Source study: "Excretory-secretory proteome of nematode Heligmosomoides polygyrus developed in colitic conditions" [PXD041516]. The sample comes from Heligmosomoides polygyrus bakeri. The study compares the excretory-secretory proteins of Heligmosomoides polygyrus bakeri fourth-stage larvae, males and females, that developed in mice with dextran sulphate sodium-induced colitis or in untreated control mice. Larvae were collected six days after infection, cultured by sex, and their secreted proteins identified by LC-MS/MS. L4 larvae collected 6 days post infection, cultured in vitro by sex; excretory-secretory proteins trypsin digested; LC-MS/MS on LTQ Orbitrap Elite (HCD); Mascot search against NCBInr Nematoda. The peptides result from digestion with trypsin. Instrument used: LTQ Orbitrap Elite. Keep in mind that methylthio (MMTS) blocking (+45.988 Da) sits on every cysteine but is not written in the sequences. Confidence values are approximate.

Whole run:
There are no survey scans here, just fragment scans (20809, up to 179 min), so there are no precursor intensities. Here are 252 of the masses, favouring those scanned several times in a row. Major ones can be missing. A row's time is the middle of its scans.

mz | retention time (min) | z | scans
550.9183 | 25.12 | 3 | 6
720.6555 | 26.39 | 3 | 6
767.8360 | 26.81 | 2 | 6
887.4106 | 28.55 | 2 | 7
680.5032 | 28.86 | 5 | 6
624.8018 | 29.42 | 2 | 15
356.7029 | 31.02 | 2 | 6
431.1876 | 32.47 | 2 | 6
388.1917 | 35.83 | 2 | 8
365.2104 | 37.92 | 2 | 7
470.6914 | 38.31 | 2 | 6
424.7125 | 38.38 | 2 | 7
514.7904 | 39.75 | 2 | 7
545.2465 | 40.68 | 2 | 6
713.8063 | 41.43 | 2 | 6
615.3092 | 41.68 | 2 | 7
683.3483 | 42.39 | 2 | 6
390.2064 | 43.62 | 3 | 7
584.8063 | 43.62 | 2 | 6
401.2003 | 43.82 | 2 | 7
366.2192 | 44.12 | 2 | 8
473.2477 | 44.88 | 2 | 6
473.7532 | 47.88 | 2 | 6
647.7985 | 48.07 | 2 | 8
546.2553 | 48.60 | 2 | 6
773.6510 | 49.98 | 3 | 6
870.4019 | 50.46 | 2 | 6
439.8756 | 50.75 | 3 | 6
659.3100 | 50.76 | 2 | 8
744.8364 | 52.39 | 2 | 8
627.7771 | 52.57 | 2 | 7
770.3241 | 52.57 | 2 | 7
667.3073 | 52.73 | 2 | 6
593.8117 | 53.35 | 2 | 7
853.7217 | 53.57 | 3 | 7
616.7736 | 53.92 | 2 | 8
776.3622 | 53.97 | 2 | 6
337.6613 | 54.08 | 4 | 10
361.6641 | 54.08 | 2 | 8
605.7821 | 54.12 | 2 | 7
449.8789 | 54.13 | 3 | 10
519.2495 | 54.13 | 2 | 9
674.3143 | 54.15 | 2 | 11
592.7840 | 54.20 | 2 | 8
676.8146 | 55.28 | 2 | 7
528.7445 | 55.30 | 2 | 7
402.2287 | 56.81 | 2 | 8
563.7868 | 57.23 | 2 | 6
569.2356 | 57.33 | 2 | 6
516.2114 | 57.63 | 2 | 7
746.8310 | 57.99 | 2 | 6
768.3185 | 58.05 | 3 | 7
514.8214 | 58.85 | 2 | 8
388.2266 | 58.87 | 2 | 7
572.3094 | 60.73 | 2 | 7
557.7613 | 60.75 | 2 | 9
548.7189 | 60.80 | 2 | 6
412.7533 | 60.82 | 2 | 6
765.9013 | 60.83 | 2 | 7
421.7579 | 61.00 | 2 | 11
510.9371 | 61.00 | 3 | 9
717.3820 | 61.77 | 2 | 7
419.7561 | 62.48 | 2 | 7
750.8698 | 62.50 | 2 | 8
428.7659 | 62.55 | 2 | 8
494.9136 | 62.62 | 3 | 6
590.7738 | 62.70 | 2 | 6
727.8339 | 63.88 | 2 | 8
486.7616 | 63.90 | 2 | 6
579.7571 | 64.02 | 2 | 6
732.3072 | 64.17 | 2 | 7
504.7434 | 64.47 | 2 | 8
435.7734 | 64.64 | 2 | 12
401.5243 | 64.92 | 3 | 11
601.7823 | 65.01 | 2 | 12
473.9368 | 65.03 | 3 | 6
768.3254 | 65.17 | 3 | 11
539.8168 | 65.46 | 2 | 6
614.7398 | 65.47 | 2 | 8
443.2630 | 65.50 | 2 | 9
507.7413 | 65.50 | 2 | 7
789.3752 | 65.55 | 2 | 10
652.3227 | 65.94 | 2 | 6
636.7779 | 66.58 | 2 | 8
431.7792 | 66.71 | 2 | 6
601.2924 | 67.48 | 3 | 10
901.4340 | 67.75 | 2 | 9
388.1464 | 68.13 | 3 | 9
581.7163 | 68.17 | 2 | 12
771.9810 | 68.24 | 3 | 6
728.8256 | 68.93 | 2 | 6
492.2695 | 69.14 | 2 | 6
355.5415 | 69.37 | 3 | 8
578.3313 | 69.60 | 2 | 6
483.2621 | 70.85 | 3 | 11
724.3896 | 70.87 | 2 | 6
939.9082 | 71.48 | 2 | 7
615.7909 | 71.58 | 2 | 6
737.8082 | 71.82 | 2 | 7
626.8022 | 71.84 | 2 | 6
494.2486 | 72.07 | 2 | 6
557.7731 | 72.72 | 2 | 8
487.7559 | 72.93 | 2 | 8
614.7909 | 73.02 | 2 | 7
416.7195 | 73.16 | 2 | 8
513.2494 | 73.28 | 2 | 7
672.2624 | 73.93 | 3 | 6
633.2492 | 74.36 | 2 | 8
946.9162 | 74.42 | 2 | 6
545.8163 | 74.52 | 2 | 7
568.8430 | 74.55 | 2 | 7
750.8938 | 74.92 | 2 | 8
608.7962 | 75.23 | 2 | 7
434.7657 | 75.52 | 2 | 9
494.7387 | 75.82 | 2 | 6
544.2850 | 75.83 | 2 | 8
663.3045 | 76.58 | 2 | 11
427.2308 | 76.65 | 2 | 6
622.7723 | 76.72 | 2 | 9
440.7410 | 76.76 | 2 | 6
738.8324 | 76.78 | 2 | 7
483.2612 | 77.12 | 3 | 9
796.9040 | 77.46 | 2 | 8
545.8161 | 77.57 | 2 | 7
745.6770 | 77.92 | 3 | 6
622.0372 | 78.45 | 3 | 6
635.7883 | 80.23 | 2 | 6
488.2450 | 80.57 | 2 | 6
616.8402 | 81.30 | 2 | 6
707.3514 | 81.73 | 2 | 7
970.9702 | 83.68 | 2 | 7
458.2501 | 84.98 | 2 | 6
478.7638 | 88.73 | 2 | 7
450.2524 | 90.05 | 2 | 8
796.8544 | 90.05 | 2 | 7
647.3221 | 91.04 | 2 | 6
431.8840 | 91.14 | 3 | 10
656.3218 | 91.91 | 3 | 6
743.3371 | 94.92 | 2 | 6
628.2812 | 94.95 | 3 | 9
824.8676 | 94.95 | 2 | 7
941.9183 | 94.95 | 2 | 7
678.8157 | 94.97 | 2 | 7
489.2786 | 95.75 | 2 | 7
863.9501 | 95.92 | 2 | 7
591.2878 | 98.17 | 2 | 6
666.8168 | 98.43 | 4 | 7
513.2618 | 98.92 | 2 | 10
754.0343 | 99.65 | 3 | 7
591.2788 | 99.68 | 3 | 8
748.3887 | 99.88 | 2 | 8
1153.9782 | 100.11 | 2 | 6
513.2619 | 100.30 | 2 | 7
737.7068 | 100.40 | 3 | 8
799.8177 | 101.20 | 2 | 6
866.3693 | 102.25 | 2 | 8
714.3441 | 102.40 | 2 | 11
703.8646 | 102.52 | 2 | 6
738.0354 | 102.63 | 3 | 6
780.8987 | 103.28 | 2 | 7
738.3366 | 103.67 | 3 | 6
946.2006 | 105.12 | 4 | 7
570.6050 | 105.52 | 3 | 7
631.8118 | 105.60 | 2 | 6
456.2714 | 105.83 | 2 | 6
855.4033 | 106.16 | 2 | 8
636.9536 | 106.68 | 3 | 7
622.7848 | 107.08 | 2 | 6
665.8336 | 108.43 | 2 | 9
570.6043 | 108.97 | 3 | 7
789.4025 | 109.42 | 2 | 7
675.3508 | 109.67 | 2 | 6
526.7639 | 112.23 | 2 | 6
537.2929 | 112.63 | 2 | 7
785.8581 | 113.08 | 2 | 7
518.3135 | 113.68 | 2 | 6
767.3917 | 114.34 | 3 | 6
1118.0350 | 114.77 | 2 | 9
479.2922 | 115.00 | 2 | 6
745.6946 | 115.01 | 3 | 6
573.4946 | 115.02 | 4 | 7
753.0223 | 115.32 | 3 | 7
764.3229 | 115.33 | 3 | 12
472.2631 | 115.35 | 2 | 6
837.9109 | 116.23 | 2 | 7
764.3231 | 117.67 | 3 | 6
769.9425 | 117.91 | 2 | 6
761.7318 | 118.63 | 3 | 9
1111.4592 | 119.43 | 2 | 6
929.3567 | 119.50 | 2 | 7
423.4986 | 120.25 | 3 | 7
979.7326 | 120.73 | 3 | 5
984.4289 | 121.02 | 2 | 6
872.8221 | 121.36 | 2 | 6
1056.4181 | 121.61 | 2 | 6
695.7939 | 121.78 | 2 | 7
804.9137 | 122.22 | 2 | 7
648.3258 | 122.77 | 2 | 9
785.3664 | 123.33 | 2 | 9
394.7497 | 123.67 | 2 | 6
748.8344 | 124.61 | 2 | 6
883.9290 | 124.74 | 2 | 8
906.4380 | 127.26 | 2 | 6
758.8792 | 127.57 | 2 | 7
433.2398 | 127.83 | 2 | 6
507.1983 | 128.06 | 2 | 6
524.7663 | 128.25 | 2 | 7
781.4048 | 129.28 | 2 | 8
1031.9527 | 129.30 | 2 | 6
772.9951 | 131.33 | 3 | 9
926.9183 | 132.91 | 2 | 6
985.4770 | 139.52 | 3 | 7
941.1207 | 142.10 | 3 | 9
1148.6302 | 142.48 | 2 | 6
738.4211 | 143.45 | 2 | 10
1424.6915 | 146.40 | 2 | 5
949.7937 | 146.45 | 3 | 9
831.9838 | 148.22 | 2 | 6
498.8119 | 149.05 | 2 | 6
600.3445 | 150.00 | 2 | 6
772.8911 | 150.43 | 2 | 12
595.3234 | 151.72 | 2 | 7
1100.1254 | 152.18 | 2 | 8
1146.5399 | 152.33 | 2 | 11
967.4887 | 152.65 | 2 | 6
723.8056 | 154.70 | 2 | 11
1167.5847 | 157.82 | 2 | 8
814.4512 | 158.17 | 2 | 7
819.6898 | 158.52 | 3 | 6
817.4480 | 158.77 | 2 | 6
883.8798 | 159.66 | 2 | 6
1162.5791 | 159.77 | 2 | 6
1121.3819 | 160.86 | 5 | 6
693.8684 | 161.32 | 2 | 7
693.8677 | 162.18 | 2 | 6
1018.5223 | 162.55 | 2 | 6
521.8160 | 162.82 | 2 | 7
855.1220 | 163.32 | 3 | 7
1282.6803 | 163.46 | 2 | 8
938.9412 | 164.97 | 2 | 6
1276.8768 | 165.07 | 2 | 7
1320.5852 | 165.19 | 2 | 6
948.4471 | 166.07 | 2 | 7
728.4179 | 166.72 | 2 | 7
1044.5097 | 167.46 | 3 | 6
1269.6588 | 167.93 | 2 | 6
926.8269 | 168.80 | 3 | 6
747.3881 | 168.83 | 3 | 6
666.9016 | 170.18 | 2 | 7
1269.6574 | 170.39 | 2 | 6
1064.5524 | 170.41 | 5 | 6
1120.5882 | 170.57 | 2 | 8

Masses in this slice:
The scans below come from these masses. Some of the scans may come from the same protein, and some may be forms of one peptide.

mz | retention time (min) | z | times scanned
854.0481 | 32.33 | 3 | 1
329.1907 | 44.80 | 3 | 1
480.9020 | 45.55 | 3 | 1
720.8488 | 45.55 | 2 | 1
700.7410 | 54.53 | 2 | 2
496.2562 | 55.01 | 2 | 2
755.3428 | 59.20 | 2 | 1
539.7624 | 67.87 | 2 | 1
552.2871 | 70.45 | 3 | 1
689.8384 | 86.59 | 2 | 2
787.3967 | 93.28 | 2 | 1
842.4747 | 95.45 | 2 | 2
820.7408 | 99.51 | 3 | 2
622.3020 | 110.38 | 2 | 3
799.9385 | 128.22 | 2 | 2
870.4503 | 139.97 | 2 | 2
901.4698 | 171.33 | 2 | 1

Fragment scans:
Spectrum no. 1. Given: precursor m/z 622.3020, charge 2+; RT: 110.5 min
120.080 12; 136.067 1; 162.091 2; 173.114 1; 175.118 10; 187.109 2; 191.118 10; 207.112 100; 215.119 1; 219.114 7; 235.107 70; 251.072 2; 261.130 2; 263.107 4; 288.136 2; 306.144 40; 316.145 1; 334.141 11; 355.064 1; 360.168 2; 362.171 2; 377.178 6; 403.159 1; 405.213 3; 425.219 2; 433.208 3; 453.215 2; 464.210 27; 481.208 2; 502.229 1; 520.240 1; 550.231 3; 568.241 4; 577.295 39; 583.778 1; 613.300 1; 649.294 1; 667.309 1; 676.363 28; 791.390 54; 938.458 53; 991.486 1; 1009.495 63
Match: SFAFDVLSSDR [99%]
Protein: Glyco_trans_2-like domain-containing protein (HPBE_LOCUS19325, A0A183GB74)
Fragment ions:
ion	m/z
a2	207.11
b2	235.11
y9	1009.50
y7	791.39
y8	938.46
b3	306.14
y5	577.30
y6	676.36
y4	464.21
F immonium	120.08
int AFD	334.14
y1	175.12
int FA-CO	191.12
int FA	219.11
y3	377.18
b5	568.24
b5-H2O	550.23
int AFDV	433.21
a4	425.22
int FDV	362.17
b3-H2O	288.14
int FAFD	481.21
b4	453.22
b6	667.31
b6-H2O	649.29
y9-H2O	991.49
precursor-H2O++	613.30

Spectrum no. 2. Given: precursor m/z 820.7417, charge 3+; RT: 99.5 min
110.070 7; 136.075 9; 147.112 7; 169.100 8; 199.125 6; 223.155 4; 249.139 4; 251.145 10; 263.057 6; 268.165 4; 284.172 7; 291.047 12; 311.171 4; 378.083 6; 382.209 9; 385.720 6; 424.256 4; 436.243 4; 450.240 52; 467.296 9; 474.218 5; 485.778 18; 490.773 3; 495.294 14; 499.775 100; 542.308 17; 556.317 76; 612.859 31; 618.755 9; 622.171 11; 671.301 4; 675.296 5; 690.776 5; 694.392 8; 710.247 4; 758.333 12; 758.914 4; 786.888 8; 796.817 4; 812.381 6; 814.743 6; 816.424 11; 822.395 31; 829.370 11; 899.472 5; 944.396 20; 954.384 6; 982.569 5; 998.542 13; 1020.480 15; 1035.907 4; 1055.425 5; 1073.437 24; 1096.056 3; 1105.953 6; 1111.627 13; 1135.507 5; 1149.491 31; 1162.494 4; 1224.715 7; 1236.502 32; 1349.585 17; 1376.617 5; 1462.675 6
Match: TPAHLLHEVILYEDASEEEHK [99%]
Protein: Glyco_trans_2-like domain-containing protein (HPBE_LOCUS19325, A0A183GB74)
Fragment ions:
ion	m/z
b9++	499.78
b10++	556.32
b8++	450.24
y10	1236.50
b11++	612.86
y9	1073.44
y8	944.40
y11	1349.59
b9	998.54
b10	1111.63
y6	758.33
y7	829.37
b14++	816.42
Y immonium	136.08
y10++	618.76
b12++	694.39
y2	284.17
b11	1224.72
H immonium	110.07
y1	147.11
precursor-H2O+++	814.74
y12	1462.68
b7++	385.72
y11++	675.30
y9-H2O	1055.43
b8	899.47
b13++	758.91
y5	671.30
b9-H2O++	490.77

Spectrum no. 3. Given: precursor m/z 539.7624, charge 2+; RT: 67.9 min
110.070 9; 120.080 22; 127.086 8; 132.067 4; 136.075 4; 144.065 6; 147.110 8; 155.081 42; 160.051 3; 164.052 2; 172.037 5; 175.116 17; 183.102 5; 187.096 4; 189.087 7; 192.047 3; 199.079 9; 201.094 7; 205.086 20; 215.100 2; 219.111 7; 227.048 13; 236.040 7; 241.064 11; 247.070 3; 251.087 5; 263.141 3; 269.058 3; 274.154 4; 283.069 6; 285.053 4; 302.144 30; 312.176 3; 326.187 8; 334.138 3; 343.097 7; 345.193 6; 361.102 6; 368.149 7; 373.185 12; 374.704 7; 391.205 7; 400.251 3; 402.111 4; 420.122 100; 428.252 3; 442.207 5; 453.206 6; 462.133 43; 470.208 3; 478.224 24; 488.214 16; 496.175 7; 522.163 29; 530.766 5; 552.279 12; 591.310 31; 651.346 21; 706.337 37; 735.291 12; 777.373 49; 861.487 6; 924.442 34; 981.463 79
Match: PGFADISTDR [99%]
Protein: EGF-like domain-containing protein (A0A183FQQ7)
Fragment ions:
ion	m/z
y9	981.46
y7	777.37
b2	155.08
y6	706.34
y8	924.44
y5	591.31
y4	478.22
F immonium	120.08
y1	175.12
b5	488.21
b4	373.19
a2	127.09
int FA	219.11
int ST	189.09
a4	345.19
a3	274.15
int FAD	334.14
b5-H2O	470.21

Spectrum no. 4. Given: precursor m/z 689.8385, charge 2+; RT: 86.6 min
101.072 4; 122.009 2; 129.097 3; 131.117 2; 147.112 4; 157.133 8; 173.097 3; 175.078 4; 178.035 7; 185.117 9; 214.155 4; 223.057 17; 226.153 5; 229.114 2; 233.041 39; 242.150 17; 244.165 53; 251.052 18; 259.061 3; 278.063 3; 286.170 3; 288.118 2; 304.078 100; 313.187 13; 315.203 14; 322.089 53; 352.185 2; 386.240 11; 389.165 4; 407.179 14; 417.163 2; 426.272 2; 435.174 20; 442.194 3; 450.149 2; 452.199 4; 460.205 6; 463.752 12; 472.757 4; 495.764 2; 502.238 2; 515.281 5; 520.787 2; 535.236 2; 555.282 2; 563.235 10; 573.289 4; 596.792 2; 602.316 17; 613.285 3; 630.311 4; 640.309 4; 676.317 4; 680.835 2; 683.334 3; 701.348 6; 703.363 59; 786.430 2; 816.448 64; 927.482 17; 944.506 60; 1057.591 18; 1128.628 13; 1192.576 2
Match: CTALQITSEAAPK [99%]
Protein: LLGL domain-containing protein (HPBE_LOCUS19016, A0A183GAH0)
Fragment ions:
ion	m/z
b3-H2O	304.08
y8	816.45
y9	944.51
y7	703.36
y2	244.17
b3	322.09
b2-H2O	233.04
b4	435.17
y10	1057.59
b2	251.05
a2	223.06
int LQ	242.15
y6	602.32
y9-NH3	927.48
y3	315.20
a4	407.18
y11	1128.63
int ALQ	313.19
y9-H2O++	463.75
y4	386.24
b5	563.24
y2-H2O	226.15
y5	515.28
y1	147.11
b6	676.32
int TSEA	389.17
Q immonium	101.07
y9++	472.76
int LQ-CO	214.16
b4-H2O	417.16
y10-NH3++	520.79
y7++	352.19
precursor-H2O++	680.84
int SEA	288.12
a5	535.24
a1	122.01
int ALQI	426.27

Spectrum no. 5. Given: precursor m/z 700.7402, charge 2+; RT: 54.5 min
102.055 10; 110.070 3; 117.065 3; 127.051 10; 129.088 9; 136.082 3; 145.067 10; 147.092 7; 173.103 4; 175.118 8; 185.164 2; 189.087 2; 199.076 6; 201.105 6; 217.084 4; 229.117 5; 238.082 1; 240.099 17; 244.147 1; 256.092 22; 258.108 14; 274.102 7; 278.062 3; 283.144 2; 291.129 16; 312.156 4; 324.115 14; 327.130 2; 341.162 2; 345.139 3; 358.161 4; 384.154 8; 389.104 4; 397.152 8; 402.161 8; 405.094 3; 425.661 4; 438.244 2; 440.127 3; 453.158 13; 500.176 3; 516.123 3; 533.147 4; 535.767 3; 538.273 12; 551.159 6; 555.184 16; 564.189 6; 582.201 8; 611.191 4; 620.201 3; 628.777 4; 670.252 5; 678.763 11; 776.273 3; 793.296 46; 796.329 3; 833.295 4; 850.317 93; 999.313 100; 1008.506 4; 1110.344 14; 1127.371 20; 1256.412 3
Match: GSEQCGPNEECR [99%]
Protein: EGF-like domain-containing protein (A0A183FQQ7)
Fragment ions:
ion	m/z
y8	999.31
y7	850.32
y6	793.30
b3-H2O	256.09
y9	1127.37
int EQ-H2O	240.10
y9-H2O++	555.18
y2	324.12
int EQ	258.11
y9-NH3	1110.34
y3	453.16
E immonium	102.06
b2-H2O	127.05
y4	582.20
b4	402.16
y1	175.12
b4-H2O	384.15
y6++	397.15
b3	274.10
y9++	564.19
b5	551.16
y7++	425.66
b5-H2O	533.15
y7-NH3	833.30
int SEQ	345.14
y10-NH3++	620.20
a2	117.07
int QC	278.06
y6-NH3	776.27
y10	1256.41
int SEQ-H2O	327.13

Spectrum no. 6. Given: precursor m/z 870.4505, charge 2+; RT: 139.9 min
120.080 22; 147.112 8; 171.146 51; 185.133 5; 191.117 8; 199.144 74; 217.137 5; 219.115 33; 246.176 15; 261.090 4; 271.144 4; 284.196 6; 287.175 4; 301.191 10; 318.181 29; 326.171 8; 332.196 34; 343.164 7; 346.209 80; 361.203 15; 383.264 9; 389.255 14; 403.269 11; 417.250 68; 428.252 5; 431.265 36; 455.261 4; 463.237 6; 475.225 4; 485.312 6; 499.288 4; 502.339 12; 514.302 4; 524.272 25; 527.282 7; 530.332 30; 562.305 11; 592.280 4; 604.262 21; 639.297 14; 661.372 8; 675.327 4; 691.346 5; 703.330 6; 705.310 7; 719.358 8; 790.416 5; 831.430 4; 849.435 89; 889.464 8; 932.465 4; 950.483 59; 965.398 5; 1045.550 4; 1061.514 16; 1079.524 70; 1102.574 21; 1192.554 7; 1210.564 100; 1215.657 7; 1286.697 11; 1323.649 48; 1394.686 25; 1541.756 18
Match: VVFALMETPLDYDVK [99%]
Protein: Annexin (HPBE_LOCUS2782, A0A183F9D9)
Fragment ions:
ion	m/z
y10	1210.56
y7	849.44
b3	346.21
b2	199.14
y9	1079.52
b4	417.25
y8	950.48
a2	171.15
y11	1323.65
int VFAL	431.27
int FAL	332.20
int FA	219.12
b5	530.33
int VFA	318.18
y12	1394.69
y4	524.27
F immonium	120.08
int PLDYD	604.26
y13	1541.76
y9-H2O	1061.51
y3	361.20
y5	639.30
a4	389.26
a5	502.34
int FA-CO	191.12
b6	661.37
int PLD	326.17
y1	147.11
y10-H2O	1192.55
int PLDYDV	703.33
int FALM	463.24
b7	790.42
int ME	261.09
y8-H2O	932.47
y7-H2O	831.43

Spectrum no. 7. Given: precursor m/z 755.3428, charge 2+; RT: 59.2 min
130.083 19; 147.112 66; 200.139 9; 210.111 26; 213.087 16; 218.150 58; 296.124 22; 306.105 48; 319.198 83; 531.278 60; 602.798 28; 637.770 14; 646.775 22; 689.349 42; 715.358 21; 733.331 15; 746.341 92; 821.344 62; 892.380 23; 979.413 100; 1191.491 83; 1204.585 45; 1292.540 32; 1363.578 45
Match: CRPGFVDASPDTAK [99%]
Protein: EGF-like domain-containing protein (A0A183FQQ7)
Fragment ions:
ion	m/z
b9	979.41
precursor-H2O++	746.34
b11	1191.49
y3	319.20
y1	147.11
b7	821.34
y5	531.28
y2	218.15
b2	306.11
y12	1204.59
b13	1363.58
y7	689.35
b12	1292.54
y12++	602.80
b8	892.38
b12++	646.78
int PD	213.09
b12-H2O++	637.77
y2-H2O	200.14

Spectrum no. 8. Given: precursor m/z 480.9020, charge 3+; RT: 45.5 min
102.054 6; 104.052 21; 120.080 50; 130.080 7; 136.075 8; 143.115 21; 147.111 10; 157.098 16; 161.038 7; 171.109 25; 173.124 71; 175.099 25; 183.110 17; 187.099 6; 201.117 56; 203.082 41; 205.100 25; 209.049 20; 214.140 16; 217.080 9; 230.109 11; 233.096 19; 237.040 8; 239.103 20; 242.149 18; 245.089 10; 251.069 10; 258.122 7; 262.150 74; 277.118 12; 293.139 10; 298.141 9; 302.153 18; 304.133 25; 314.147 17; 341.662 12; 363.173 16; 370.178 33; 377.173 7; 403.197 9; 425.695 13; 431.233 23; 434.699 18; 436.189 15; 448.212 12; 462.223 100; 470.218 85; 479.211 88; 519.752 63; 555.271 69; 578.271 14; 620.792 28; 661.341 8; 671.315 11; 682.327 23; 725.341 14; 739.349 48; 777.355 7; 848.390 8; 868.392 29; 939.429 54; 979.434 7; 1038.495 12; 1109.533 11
Match: VTMAVAEGPHADSR [99%]
Protein: LLGL domain-containing protein (HPBE_LOCUS19016, A0A183GAH0)
Fragment ions:
ion	m/z
y9++	470.22
y2	262.15
y11++	555.27
y10++	519.75
y9	939.43
y7	739.35
y7++	370.18
y8	868.39
y12++	620.79
int TMA	304.13
int TM-CO	205.10
y6	682.33
M immonium	104.05
int TM	233.10
y8++	434.70
int AVA	242.15
int MAV	302.15
b2-H2O	183.11
y8-H2O++	425.70
y4	448.21
y10	1038.50
y11	1109.53
y13++	671.32
y5++	293.14
b4	403.20
E immonium	102.05

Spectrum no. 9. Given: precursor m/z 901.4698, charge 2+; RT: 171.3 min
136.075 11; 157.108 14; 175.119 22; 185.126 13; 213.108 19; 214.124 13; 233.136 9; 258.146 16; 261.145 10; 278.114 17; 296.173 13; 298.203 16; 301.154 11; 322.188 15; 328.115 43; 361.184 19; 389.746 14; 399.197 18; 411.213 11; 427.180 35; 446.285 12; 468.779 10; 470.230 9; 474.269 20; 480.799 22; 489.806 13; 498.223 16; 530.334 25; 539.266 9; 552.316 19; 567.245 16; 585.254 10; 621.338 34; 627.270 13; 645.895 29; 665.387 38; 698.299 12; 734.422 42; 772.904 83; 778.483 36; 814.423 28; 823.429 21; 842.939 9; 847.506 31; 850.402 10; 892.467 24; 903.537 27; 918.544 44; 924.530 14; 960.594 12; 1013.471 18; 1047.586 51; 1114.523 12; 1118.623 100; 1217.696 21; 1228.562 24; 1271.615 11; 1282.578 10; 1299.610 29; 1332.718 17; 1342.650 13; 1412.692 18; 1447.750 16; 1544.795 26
Match: VGTPDDVAEAILFLADR [99%]
Protein: Zgc:101858 (HPBE_LOCUS15558, A0A3P8BDV2)
Fragment ions:
ion	m/z
y10	1118.62
y14++	772.90
y9	1047.59
y8	918.54
int PDD	328.12
y6	734.42
y5	621.34
y7	847.51
y15-H2O++	814.42
y14	1544.80
precursor-H2O++	892.47
y1	175.12
y11	1217.70
y15++	823.43
y4	474.27
y3	361.18
y12	1332.72
b6-H2O	567.25
b3	258.15
y13	1447.75
int PDDVA	498.22
y1-H2O	157.11
b6	585.25
b5	470.23
y16-H2O++	842.94

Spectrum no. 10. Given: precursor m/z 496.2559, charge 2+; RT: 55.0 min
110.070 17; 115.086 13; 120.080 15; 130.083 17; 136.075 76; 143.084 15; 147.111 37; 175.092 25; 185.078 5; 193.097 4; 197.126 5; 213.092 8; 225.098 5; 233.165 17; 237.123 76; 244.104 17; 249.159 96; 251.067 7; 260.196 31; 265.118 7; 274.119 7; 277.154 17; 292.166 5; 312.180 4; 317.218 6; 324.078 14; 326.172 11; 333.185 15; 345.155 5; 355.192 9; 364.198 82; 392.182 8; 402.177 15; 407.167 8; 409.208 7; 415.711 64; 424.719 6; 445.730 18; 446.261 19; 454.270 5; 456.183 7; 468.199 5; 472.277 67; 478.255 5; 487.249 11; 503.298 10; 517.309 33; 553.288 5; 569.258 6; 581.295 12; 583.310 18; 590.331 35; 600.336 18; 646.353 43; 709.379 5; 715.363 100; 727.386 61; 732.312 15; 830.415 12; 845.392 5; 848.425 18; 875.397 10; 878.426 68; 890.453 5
Match: TYHSWGIK [90%]
Protein: Glyco_trans_2-like domain-containing protein (HPBE_LOCUS19325, A0A183GB74)
Fragment ions:
ion	m/z
y6++	364.20
Y immonium	136.08
a2	237.12
y6	727.39
y1	147.11
y5	590.33
y2	260.20
y7++	445.73
H immonium	110.07
b3	402.18
b6	732.31
precursor-H2O++	487.25
y4	503.30
y6-H2O++	355.19
b2	265.12
y3	317.22
y6-H2O	709.38
int HSWG	468.20
b7	845.39
y7	890.45

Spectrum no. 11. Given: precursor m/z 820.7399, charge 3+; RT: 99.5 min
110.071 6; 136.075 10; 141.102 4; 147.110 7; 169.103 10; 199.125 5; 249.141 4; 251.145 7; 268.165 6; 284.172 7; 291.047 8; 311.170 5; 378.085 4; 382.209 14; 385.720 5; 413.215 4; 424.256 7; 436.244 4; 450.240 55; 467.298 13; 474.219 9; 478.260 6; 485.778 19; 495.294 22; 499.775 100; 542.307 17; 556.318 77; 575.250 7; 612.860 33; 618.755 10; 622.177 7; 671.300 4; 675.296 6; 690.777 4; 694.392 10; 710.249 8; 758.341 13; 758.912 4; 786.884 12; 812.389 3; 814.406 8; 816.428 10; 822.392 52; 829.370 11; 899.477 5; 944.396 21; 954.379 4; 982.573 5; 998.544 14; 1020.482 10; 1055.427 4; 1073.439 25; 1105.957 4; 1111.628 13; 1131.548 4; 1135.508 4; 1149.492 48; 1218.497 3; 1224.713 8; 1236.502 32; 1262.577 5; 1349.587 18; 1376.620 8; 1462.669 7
Same precursor as scan 2 and at about the same time. The peaks in common include that scan's y7, y8, y9, y10, y10++, y11, y11++ and y12.
Match: TPAHLLHEVILYEDASEEEHK [99%]
Protein: Glyco_trans_2-like domain-containing protein (HPBE_LOCUS19325, A0A183GB74)
Fragment ions:
ion	m/z
b9++	499.78
b10++	556.32
b8++	450.24
b11++	612.86
y10	1236.50
y9	1073.44
y8	944.40
y11	1349.59
b9	998.54
b10	1111.63
y7	829.37
b12++	694.39
b14++	816.43
y10++	618.76
Y immonium	136.08
b11	1224.71
y2	284.17
y12	1462.67
H immonium	110.07
y11++	675.30
b7++	385.72
b8	899.48
y9-H2O	1055.43
b13++	758.91
y19++	1131.55
y5	671.30
y3	413.22
y10-H2O	1218.50

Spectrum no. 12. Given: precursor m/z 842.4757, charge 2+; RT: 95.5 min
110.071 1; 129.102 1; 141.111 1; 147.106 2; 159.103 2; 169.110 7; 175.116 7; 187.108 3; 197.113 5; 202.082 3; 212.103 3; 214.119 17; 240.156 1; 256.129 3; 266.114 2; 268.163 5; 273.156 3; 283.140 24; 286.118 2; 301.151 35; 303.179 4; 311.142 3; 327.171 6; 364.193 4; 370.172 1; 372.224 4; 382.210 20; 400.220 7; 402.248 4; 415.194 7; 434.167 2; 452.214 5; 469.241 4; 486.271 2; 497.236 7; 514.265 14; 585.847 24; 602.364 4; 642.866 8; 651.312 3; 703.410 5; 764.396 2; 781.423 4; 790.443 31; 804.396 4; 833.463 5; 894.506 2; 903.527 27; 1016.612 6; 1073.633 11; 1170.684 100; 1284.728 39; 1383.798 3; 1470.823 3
Match: VNSVNPGLISTSIVQR [99%]
Protein: Zgc:101858 (HPBE_LOCUS15558, A0A3P8BDV2)
Fragment ions:
ion	m/z
y11	1170.68
y12	1284.73
b3	301.15
y7	790.44
y8	903.53
y11++	585.85
b3-H2O	283.14
b4-H2O	382.21
b2	214.12
b5	514.27
y10	1073.63
y12++	642.87
int NSVN	415.19
b5-NH3	497.24
b4	400.22
y9	1016.61
y6	703.41
precursor-H2O++	833.46
y3	402.25
y2	303.18
y5	602.36
a4	372.22
b8	781.42
b7-NH3	651.31
y13	1383.80
int SV	187.11
int NS	202.08
y14	1470.82
int NP	212.10
a3	273.16
a5	486.27
b8-NH3	764.40
b9	894.51

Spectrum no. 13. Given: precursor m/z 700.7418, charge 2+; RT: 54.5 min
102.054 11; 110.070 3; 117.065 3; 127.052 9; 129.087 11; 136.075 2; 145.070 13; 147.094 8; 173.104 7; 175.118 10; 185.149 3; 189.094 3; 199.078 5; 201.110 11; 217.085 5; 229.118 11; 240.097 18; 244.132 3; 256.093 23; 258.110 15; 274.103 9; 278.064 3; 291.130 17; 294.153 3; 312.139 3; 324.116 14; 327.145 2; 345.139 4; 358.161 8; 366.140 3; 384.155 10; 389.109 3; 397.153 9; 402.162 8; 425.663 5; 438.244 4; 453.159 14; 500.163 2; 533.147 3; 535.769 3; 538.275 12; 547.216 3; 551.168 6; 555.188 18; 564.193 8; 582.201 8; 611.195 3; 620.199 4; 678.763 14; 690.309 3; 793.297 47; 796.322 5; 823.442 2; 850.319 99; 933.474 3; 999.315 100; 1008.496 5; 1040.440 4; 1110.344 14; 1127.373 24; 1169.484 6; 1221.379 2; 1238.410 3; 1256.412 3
Same precursor as scan 5 and at about the same time. Shared peaks include that scan's y6, y6++, y7, y7++, y8, y9, y9++ and y10.
Match: GSEQCGPNEECR [99%]
Protein: EGF-like domain-containing protein (A0A183FQQ7)
Fragment ions:
ion	m/z
y8	999.32
y7	850.32
y6	793.30
y9	1127.37
b3-H2O	256.09
y9-H2O++	555.19
int EQ-H2O	240.10
int EQ	258.11
y9-NH3	1110.34
y3	453.16
y2	324.12
E immonium	102.05
y1	175.12
b4-H2O	384.16
b2-H2O	127.05
b3	274.10
y6++	397.15
b4	402.16
y4	582.20
y9++	564.19
y7++	425.66
int SEQ	345.14
y10-NH3++	620.20
b5-H2O	533.15
a2	117.07
int QC	278.06
y10-H2O	1238.41
y10	1256.41
y8++	500.16

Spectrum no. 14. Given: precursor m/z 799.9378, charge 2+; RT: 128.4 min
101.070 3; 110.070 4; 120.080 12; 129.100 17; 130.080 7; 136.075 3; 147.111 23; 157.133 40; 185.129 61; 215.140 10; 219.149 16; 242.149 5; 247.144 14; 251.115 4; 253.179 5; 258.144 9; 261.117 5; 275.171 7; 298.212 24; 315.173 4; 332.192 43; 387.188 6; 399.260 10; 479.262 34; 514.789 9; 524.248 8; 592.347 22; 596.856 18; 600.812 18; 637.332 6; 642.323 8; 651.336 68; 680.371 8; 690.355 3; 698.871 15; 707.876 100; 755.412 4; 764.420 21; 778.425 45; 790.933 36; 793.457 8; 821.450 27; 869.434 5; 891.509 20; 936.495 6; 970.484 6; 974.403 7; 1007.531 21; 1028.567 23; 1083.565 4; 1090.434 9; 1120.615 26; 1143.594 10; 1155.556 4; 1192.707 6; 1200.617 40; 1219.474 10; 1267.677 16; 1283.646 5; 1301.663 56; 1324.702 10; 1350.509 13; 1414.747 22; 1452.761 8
Match: ALLTGDHIWLFGQK [99%]
Protein: LLGL domain-containing protein (HPBE_LOCUS19016, A0A183GAH0)
Fragment ions:
ion	m/z
y12++	707.88
y11++	651.34
b2	185.13
y11	1301.66
y6	778.43
y3	332.19
y10	1200.62
a2	157.13
precursor-H2O++	790.93
y4	479.26
b8	821.45
b10	1120.62
b3	298.21
y8	1028.57
y1	147.11
y12	1414.75
y5	592.35
y13++	764.42
b9	1007.53
y7	891.51
y10++	600.81
b11	1267.68
y12-H2O++	698.87
F immonium	120.08
y9	1143.59
b4	399.26
b12	1324.70
int LT	215.14
y8++	514.79
y2-NH3	258.14
b13	1452.76
a8	793.46
y2	275.17
int LTGD	387.19
y11-H2O	1283.65
y13-H2O++	755.41
H immonium	110.07
Q immonium	101.07
b7-H2O	690.36

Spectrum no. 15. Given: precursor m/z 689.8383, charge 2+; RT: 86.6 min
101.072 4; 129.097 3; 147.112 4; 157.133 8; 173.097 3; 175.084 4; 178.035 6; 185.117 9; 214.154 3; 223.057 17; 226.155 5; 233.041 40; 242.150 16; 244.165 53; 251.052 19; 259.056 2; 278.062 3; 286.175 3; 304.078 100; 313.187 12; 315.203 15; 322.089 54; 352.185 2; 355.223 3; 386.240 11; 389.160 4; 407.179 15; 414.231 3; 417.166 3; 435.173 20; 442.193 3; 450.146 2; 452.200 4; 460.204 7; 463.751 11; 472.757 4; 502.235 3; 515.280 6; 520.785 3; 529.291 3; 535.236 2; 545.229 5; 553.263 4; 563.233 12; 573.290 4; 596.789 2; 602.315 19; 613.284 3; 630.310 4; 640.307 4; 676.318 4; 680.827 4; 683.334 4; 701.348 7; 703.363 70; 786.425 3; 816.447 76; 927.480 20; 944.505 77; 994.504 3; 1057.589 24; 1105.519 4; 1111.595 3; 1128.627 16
The same precursor as scan 4 and at about the same time. Recurring here: scan 4's y6, y7, y7++, y8, y9, y9++, y10 and y11.
Match: CTALQITSEAAPK [99%]
Protein: LLGL domain-containing protein (HPBE_LOCUS19016, A0A183GAH0)
Fragment ions:
ion	m/z
b3-H2O	304.08
y9	944.51
y8	816.45
y7	703.36
b3	322.09
y2	244.17
b2-H2O	233.04
y10	1057.59
b4	435.17
y9-NH3	927.48
b2	251.05
y6	602.32
a2	223.06
int LQ	242.15
y11	1128.63
y3	315.20
a4	407.18
int ALQ	313.19
b5	563.23
y9-H2O++	463.75
y4	386.24
y5	515.28
y2-H2O	226.16
y1	147.11
b6	676.32
Q immonium	101.07
y9++	472.76
int LQ-CO	214.15
b4-H2O	417.17
int TAL	286.18
y10-NH3++	520.79
y11-NH3	1111.60
y7++	352.19
a5	535.24

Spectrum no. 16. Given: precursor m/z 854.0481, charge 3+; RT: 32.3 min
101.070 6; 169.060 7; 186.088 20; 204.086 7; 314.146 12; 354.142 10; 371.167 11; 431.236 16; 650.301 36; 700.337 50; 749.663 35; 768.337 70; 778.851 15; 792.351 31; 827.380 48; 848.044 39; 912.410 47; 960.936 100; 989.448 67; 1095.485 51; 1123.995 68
Match: GQQGPDGPP(ox)GPP(ox)GSP(ox)GEDGKPGDQGAR [40%]
Protein: Col_cuticle_N domain-containing protein (HPBE_LOCUS1747, A0A183F6F4), if the peptide is right
Fragment ions:
ion	m/z
y20++	960.94
y24++	1124.00
y21++	989.45
y23++	1095.49
y7	700.34
y17++	827.38
y19++	912.41
precursor-H2O+++	848.04
y13++	650.30
y24+++	749.66
y25+++	792.35
b2	186.09
y4	431.24
y16++	778.85
b3	314.15
b4	371.17
b4-NH3	354.14
b2-NH3	169.06
Q immonium	101.07

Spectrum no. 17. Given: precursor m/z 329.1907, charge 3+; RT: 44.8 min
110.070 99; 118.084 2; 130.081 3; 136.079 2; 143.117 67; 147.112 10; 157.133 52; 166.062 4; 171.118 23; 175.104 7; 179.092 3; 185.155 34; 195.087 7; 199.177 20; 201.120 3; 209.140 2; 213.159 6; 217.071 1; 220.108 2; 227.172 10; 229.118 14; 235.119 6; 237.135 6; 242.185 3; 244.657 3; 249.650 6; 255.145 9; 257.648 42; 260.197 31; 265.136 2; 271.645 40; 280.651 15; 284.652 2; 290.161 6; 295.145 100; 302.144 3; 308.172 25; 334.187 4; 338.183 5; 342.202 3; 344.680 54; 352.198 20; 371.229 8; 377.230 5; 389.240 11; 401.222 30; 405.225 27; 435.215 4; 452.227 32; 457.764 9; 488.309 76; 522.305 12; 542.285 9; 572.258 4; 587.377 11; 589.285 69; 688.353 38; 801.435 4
Match: none found

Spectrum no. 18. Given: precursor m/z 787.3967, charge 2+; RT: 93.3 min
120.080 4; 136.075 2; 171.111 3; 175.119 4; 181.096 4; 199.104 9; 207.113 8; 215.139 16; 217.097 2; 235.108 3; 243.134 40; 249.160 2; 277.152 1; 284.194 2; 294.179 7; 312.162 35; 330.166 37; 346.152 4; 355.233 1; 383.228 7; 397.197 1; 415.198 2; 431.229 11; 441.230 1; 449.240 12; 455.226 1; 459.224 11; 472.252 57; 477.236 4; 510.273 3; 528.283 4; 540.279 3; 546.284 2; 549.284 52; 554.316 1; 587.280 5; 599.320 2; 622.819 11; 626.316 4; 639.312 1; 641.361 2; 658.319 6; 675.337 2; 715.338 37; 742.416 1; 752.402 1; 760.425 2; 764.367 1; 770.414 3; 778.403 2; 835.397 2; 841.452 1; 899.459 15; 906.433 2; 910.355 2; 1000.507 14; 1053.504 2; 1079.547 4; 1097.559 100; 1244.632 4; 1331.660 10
Match: LESFPTIAGADPAER [99%]
Protein: LLGL domain-containing protein (HPBE_LOCUS19016, A0A183GAH0)
Fragment ions:
ion	m/z
y11	1097.56
y4	472.25
y11++	549.28
b2	243.13
y7	715.34
b3	330.17
a2	215.14
y9	899.46
y10	1000.51
a4	449.24
b4-H2O	459.22
y12++	622.82
y13	1331.66
int SF-CO	207.11
int PTIA	383.23
y6	658.32
y5	587.28
y1	175.12
F immonium	120.08
b4	477.24
y11-H2O	1079.55
y12	1244.63
int SF	235.11
b7-H2O	770.41
y11-H2O++	540.28
int SF-H2O	217.10
b6	675.34
y9-H2O++	441.23
y4-NH3	455.23
b8-H2O	841.45

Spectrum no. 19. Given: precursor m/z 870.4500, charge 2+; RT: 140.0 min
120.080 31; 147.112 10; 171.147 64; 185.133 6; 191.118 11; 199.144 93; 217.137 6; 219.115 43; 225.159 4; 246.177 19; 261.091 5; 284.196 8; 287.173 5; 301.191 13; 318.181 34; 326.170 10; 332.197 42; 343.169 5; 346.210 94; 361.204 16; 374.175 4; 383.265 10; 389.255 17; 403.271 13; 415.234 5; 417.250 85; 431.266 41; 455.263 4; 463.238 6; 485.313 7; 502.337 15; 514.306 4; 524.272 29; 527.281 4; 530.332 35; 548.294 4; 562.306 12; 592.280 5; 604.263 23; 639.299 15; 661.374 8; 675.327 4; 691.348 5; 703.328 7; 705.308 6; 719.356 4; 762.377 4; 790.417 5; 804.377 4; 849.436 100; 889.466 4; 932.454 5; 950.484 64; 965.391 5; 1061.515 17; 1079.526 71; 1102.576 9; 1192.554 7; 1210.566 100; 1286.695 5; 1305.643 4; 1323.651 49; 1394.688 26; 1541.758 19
The same precursor as scan 6 and at about the same time. Recurring here: scan 6's y5, y7, y8, y9, y10, y11, y12 and y13.
Match: VVFALMETPLDYDVK [99%]
Protein: Annexin (HPBE_LOCUS2782, A0A183F9D9)
Fragment ions:
ion	m/z
y7	849.44
y10	1210.57
b3	346.21
b2	199.14
b4	417.25
y9	1079.53
a2	171.15
y8	950.48
y11	1323.65
int FA	219.12
int FAL	332.20
int VFAL	431.27
b5	530.33
int VFA	318.18
F immonium	120.08
y4	524.27
y12	1394.69
int PLDYD	604.26
y13	1541.76
y9-H2O	1061.52
a4	389.26
y3	361.20
a5	502.34
y5	639.30
int FA-CO	191.12
y1	147.11
int PLD	326.17
b6	661.37
int PLDYDV	703.33
y10-H2O	1192.55
int FALM	463.24
int ME	261.09
b7	790.42
y11-H2O	1305.64
y13-H2O++	762.38
int LME	374.18

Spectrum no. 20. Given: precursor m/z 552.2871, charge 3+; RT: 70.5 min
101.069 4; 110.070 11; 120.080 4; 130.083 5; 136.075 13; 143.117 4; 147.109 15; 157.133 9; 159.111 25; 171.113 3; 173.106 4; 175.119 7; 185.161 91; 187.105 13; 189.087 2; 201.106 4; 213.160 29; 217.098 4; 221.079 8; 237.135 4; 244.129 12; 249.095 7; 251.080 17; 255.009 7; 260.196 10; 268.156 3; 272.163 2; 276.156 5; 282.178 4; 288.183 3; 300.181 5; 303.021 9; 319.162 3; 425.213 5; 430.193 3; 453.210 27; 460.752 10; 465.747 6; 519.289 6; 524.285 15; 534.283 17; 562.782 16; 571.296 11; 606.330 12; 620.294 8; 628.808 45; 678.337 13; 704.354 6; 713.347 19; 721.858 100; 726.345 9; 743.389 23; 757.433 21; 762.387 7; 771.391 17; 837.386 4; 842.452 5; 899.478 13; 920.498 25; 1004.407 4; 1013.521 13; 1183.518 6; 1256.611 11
Match: IVSVDQNGVHSMQLK [90%]
Protein: LLGL domain-containing protein (HPBE_LOCUS19016, A0A183GAH0)
Fragment ions:
ion	m/z
y13++	721.86
a2	185.16
y11++	628.81
b2	213.16
y6	743.39
y13-NH3++	713.35
y14++	771.39
y10-NH3++	562.78
y9	1013.52
y8	899.48
y12++	678.34
y5	606.33
H immonium	110.07
y11	1256.61
y10++	571.30
y2	260.20
y11-NH3++	620.29
y14-H2O++	762.39
y4	519.29
y7	842.45
int VH	237.14
b3-H2O	282.18
Q immonium	101.07
int SVDQ	430.19

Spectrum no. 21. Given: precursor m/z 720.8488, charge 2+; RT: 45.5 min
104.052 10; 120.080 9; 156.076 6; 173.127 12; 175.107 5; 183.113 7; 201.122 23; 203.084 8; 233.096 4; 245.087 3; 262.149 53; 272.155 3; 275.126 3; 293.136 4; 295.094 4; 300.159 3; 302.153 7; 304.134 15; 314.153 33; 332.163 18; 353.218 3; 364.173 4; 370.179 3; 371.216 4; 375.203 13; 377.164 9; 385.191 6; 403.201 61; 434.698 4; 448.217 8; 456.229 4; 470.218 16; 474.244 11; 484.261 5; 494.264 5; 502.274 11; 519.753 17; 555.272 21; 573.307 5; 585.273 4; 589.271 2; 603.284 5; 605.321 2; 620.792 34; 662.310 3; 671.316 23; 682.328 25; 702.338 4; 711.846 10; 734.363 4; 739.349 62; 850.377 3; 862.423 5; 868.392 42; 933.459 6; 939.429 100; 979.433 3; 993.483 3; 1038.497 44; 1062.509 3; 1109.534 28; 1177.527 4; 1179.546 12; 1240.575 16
The same neutral mass as scan 8, at another charge and at about the same time. Recurring here: that scan's y9, y9++, y10, y10++, y11, y11++, y12++ and y13++.
Match: VTMAVAEGPHADSR [99%]
Protein: LLGL domain-containing protein (HPBE_LOCUS19016, A0A183GAH0)
Fragment ions:
ion	m/z
y9	939.43
y7	739.35
b4	403.20
y2	262.15
y10	1038.50
y8	868.39
y12++	620.79
b3-H2O	314.15
y11	1109.53
y6	682.33
b2	201.12
y13++	671.32
y11++	555.27
b3	332.16
y10++	519.75
y12	1240.58
y9++	470.22
int TMA	304.13
a2	173.13
b12	1179.55
b5	502.27
precursor-H2O++	711.85
M immonium	104.05
int MA	203.08
y4	448.22
int MAV	302.15
b2-H2O	183.11
b4-H2O	385.19
b5-H2O	484.26
b6	573.31
int TM	233.10
y5	585.27
y8++	434.70
b10	993.48
y8-H2O	850.38
y13-H2O++	662.31
y7++	370.18

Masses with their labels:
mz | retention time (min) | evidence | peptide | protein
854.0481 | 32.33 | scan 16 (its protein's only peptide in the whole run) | GQQGPDGPP(ox)GPP(ox)GSP(ox)GEDGKPGDQGAR (only a guess) | Col_cuticle_N domain-containing protein (A0A183F6F4), if the peptide is right (rests on one peptide)
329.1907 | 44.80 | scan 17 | no label | -
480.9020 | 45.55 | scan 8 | VTMAVAEGPHADSR | LLGL domain-containing protein (A0A183GAH0)
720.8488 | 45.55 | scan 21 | VTMAVAEGPHADSR | LLGL domain-containing protein (A0A183GAH0)
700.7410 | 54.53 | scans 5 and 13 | GSEQCGPNEECR | EGF-like domain-containing protein (A0A183FQQ7)
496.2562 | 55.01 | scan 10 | TYHSWGIK | Glyco_trans_2-like domain-containing protein (A0A183GB74)
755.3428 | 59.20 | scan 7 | CRPGFVDASPDTAK | EGF-like domain-containing protein (A0A183FQQ7)
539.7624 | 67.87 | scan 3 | PGFADISTDR | EGF-like domain-containing protein (A0A183FQQ7)
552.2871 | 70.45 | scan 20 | IVSVDQNGVHSMQLK | LLGL domain-containing protein (A0A183GAH0)
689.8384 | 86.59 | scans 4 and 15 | CTALQITSEAAPK | LLGL domain-containing protein (A0A183GAH0)
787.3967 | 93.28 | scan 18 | LESFPTIAGADPAER | LLGL domain-containing protein (A0A183GAH0)
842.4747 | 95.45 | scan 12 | VNSVNPGLISTSIVQR | Zgc:101858 (A0A3P8BDV2)
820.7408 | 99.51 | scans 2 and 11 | TPAHLLHEVILYEDASEEEHK | Glyco_trans_2-like domain-containing protein (A0A183GB74)
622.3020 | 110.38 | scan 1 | SFAFDVLSSDR | Glyco_trans_2-like domain-containing protein (A0A183GB74)
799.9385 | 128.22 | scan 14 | ALLTGDHIWLFGQK | LLGL domain-containing protein (A0A183GAH0)
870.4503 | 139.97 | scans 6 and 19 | VVFALMETPLDYDVK | Annexin (A0A183F9D9)
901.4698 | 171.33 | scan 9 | VGTPDDVAEAILFLADR | Zgc:101858 (A0A3P8BDV2)

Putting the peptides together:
- Scans 1, 2, 10 and 11: 3 peptides of Glyco_trans_2-like domain-containing protein (HPBE_LOCUS19325, A0A183GB74). These scans cover residues 14-32 and 83-103 of its 374 residues.
- Scans 3, 5, 7 and 13: 3 peptides of EGF-like domain-containing protein (A0A183FQQ7). These scans cover residues 62-71, 163-176 and 202-213 of its 270 residues.
- Scans 4, 8, 14, 15, 18, 20 and 21: 5 peptides of LLGL domain-containing protein (HPBE_LOCUS19016, A0A183GAH0). These scans cover residues 23-36, 121-149, 228-240 and 309-323 of its 325 residues.
- Scans 9 and 12: 2 peptides of Zgc:101858 (HPBE_LOCUS15558, A0A3P8BDV2). These scans cover residues 92-107 and 184-200 of its 245 residues.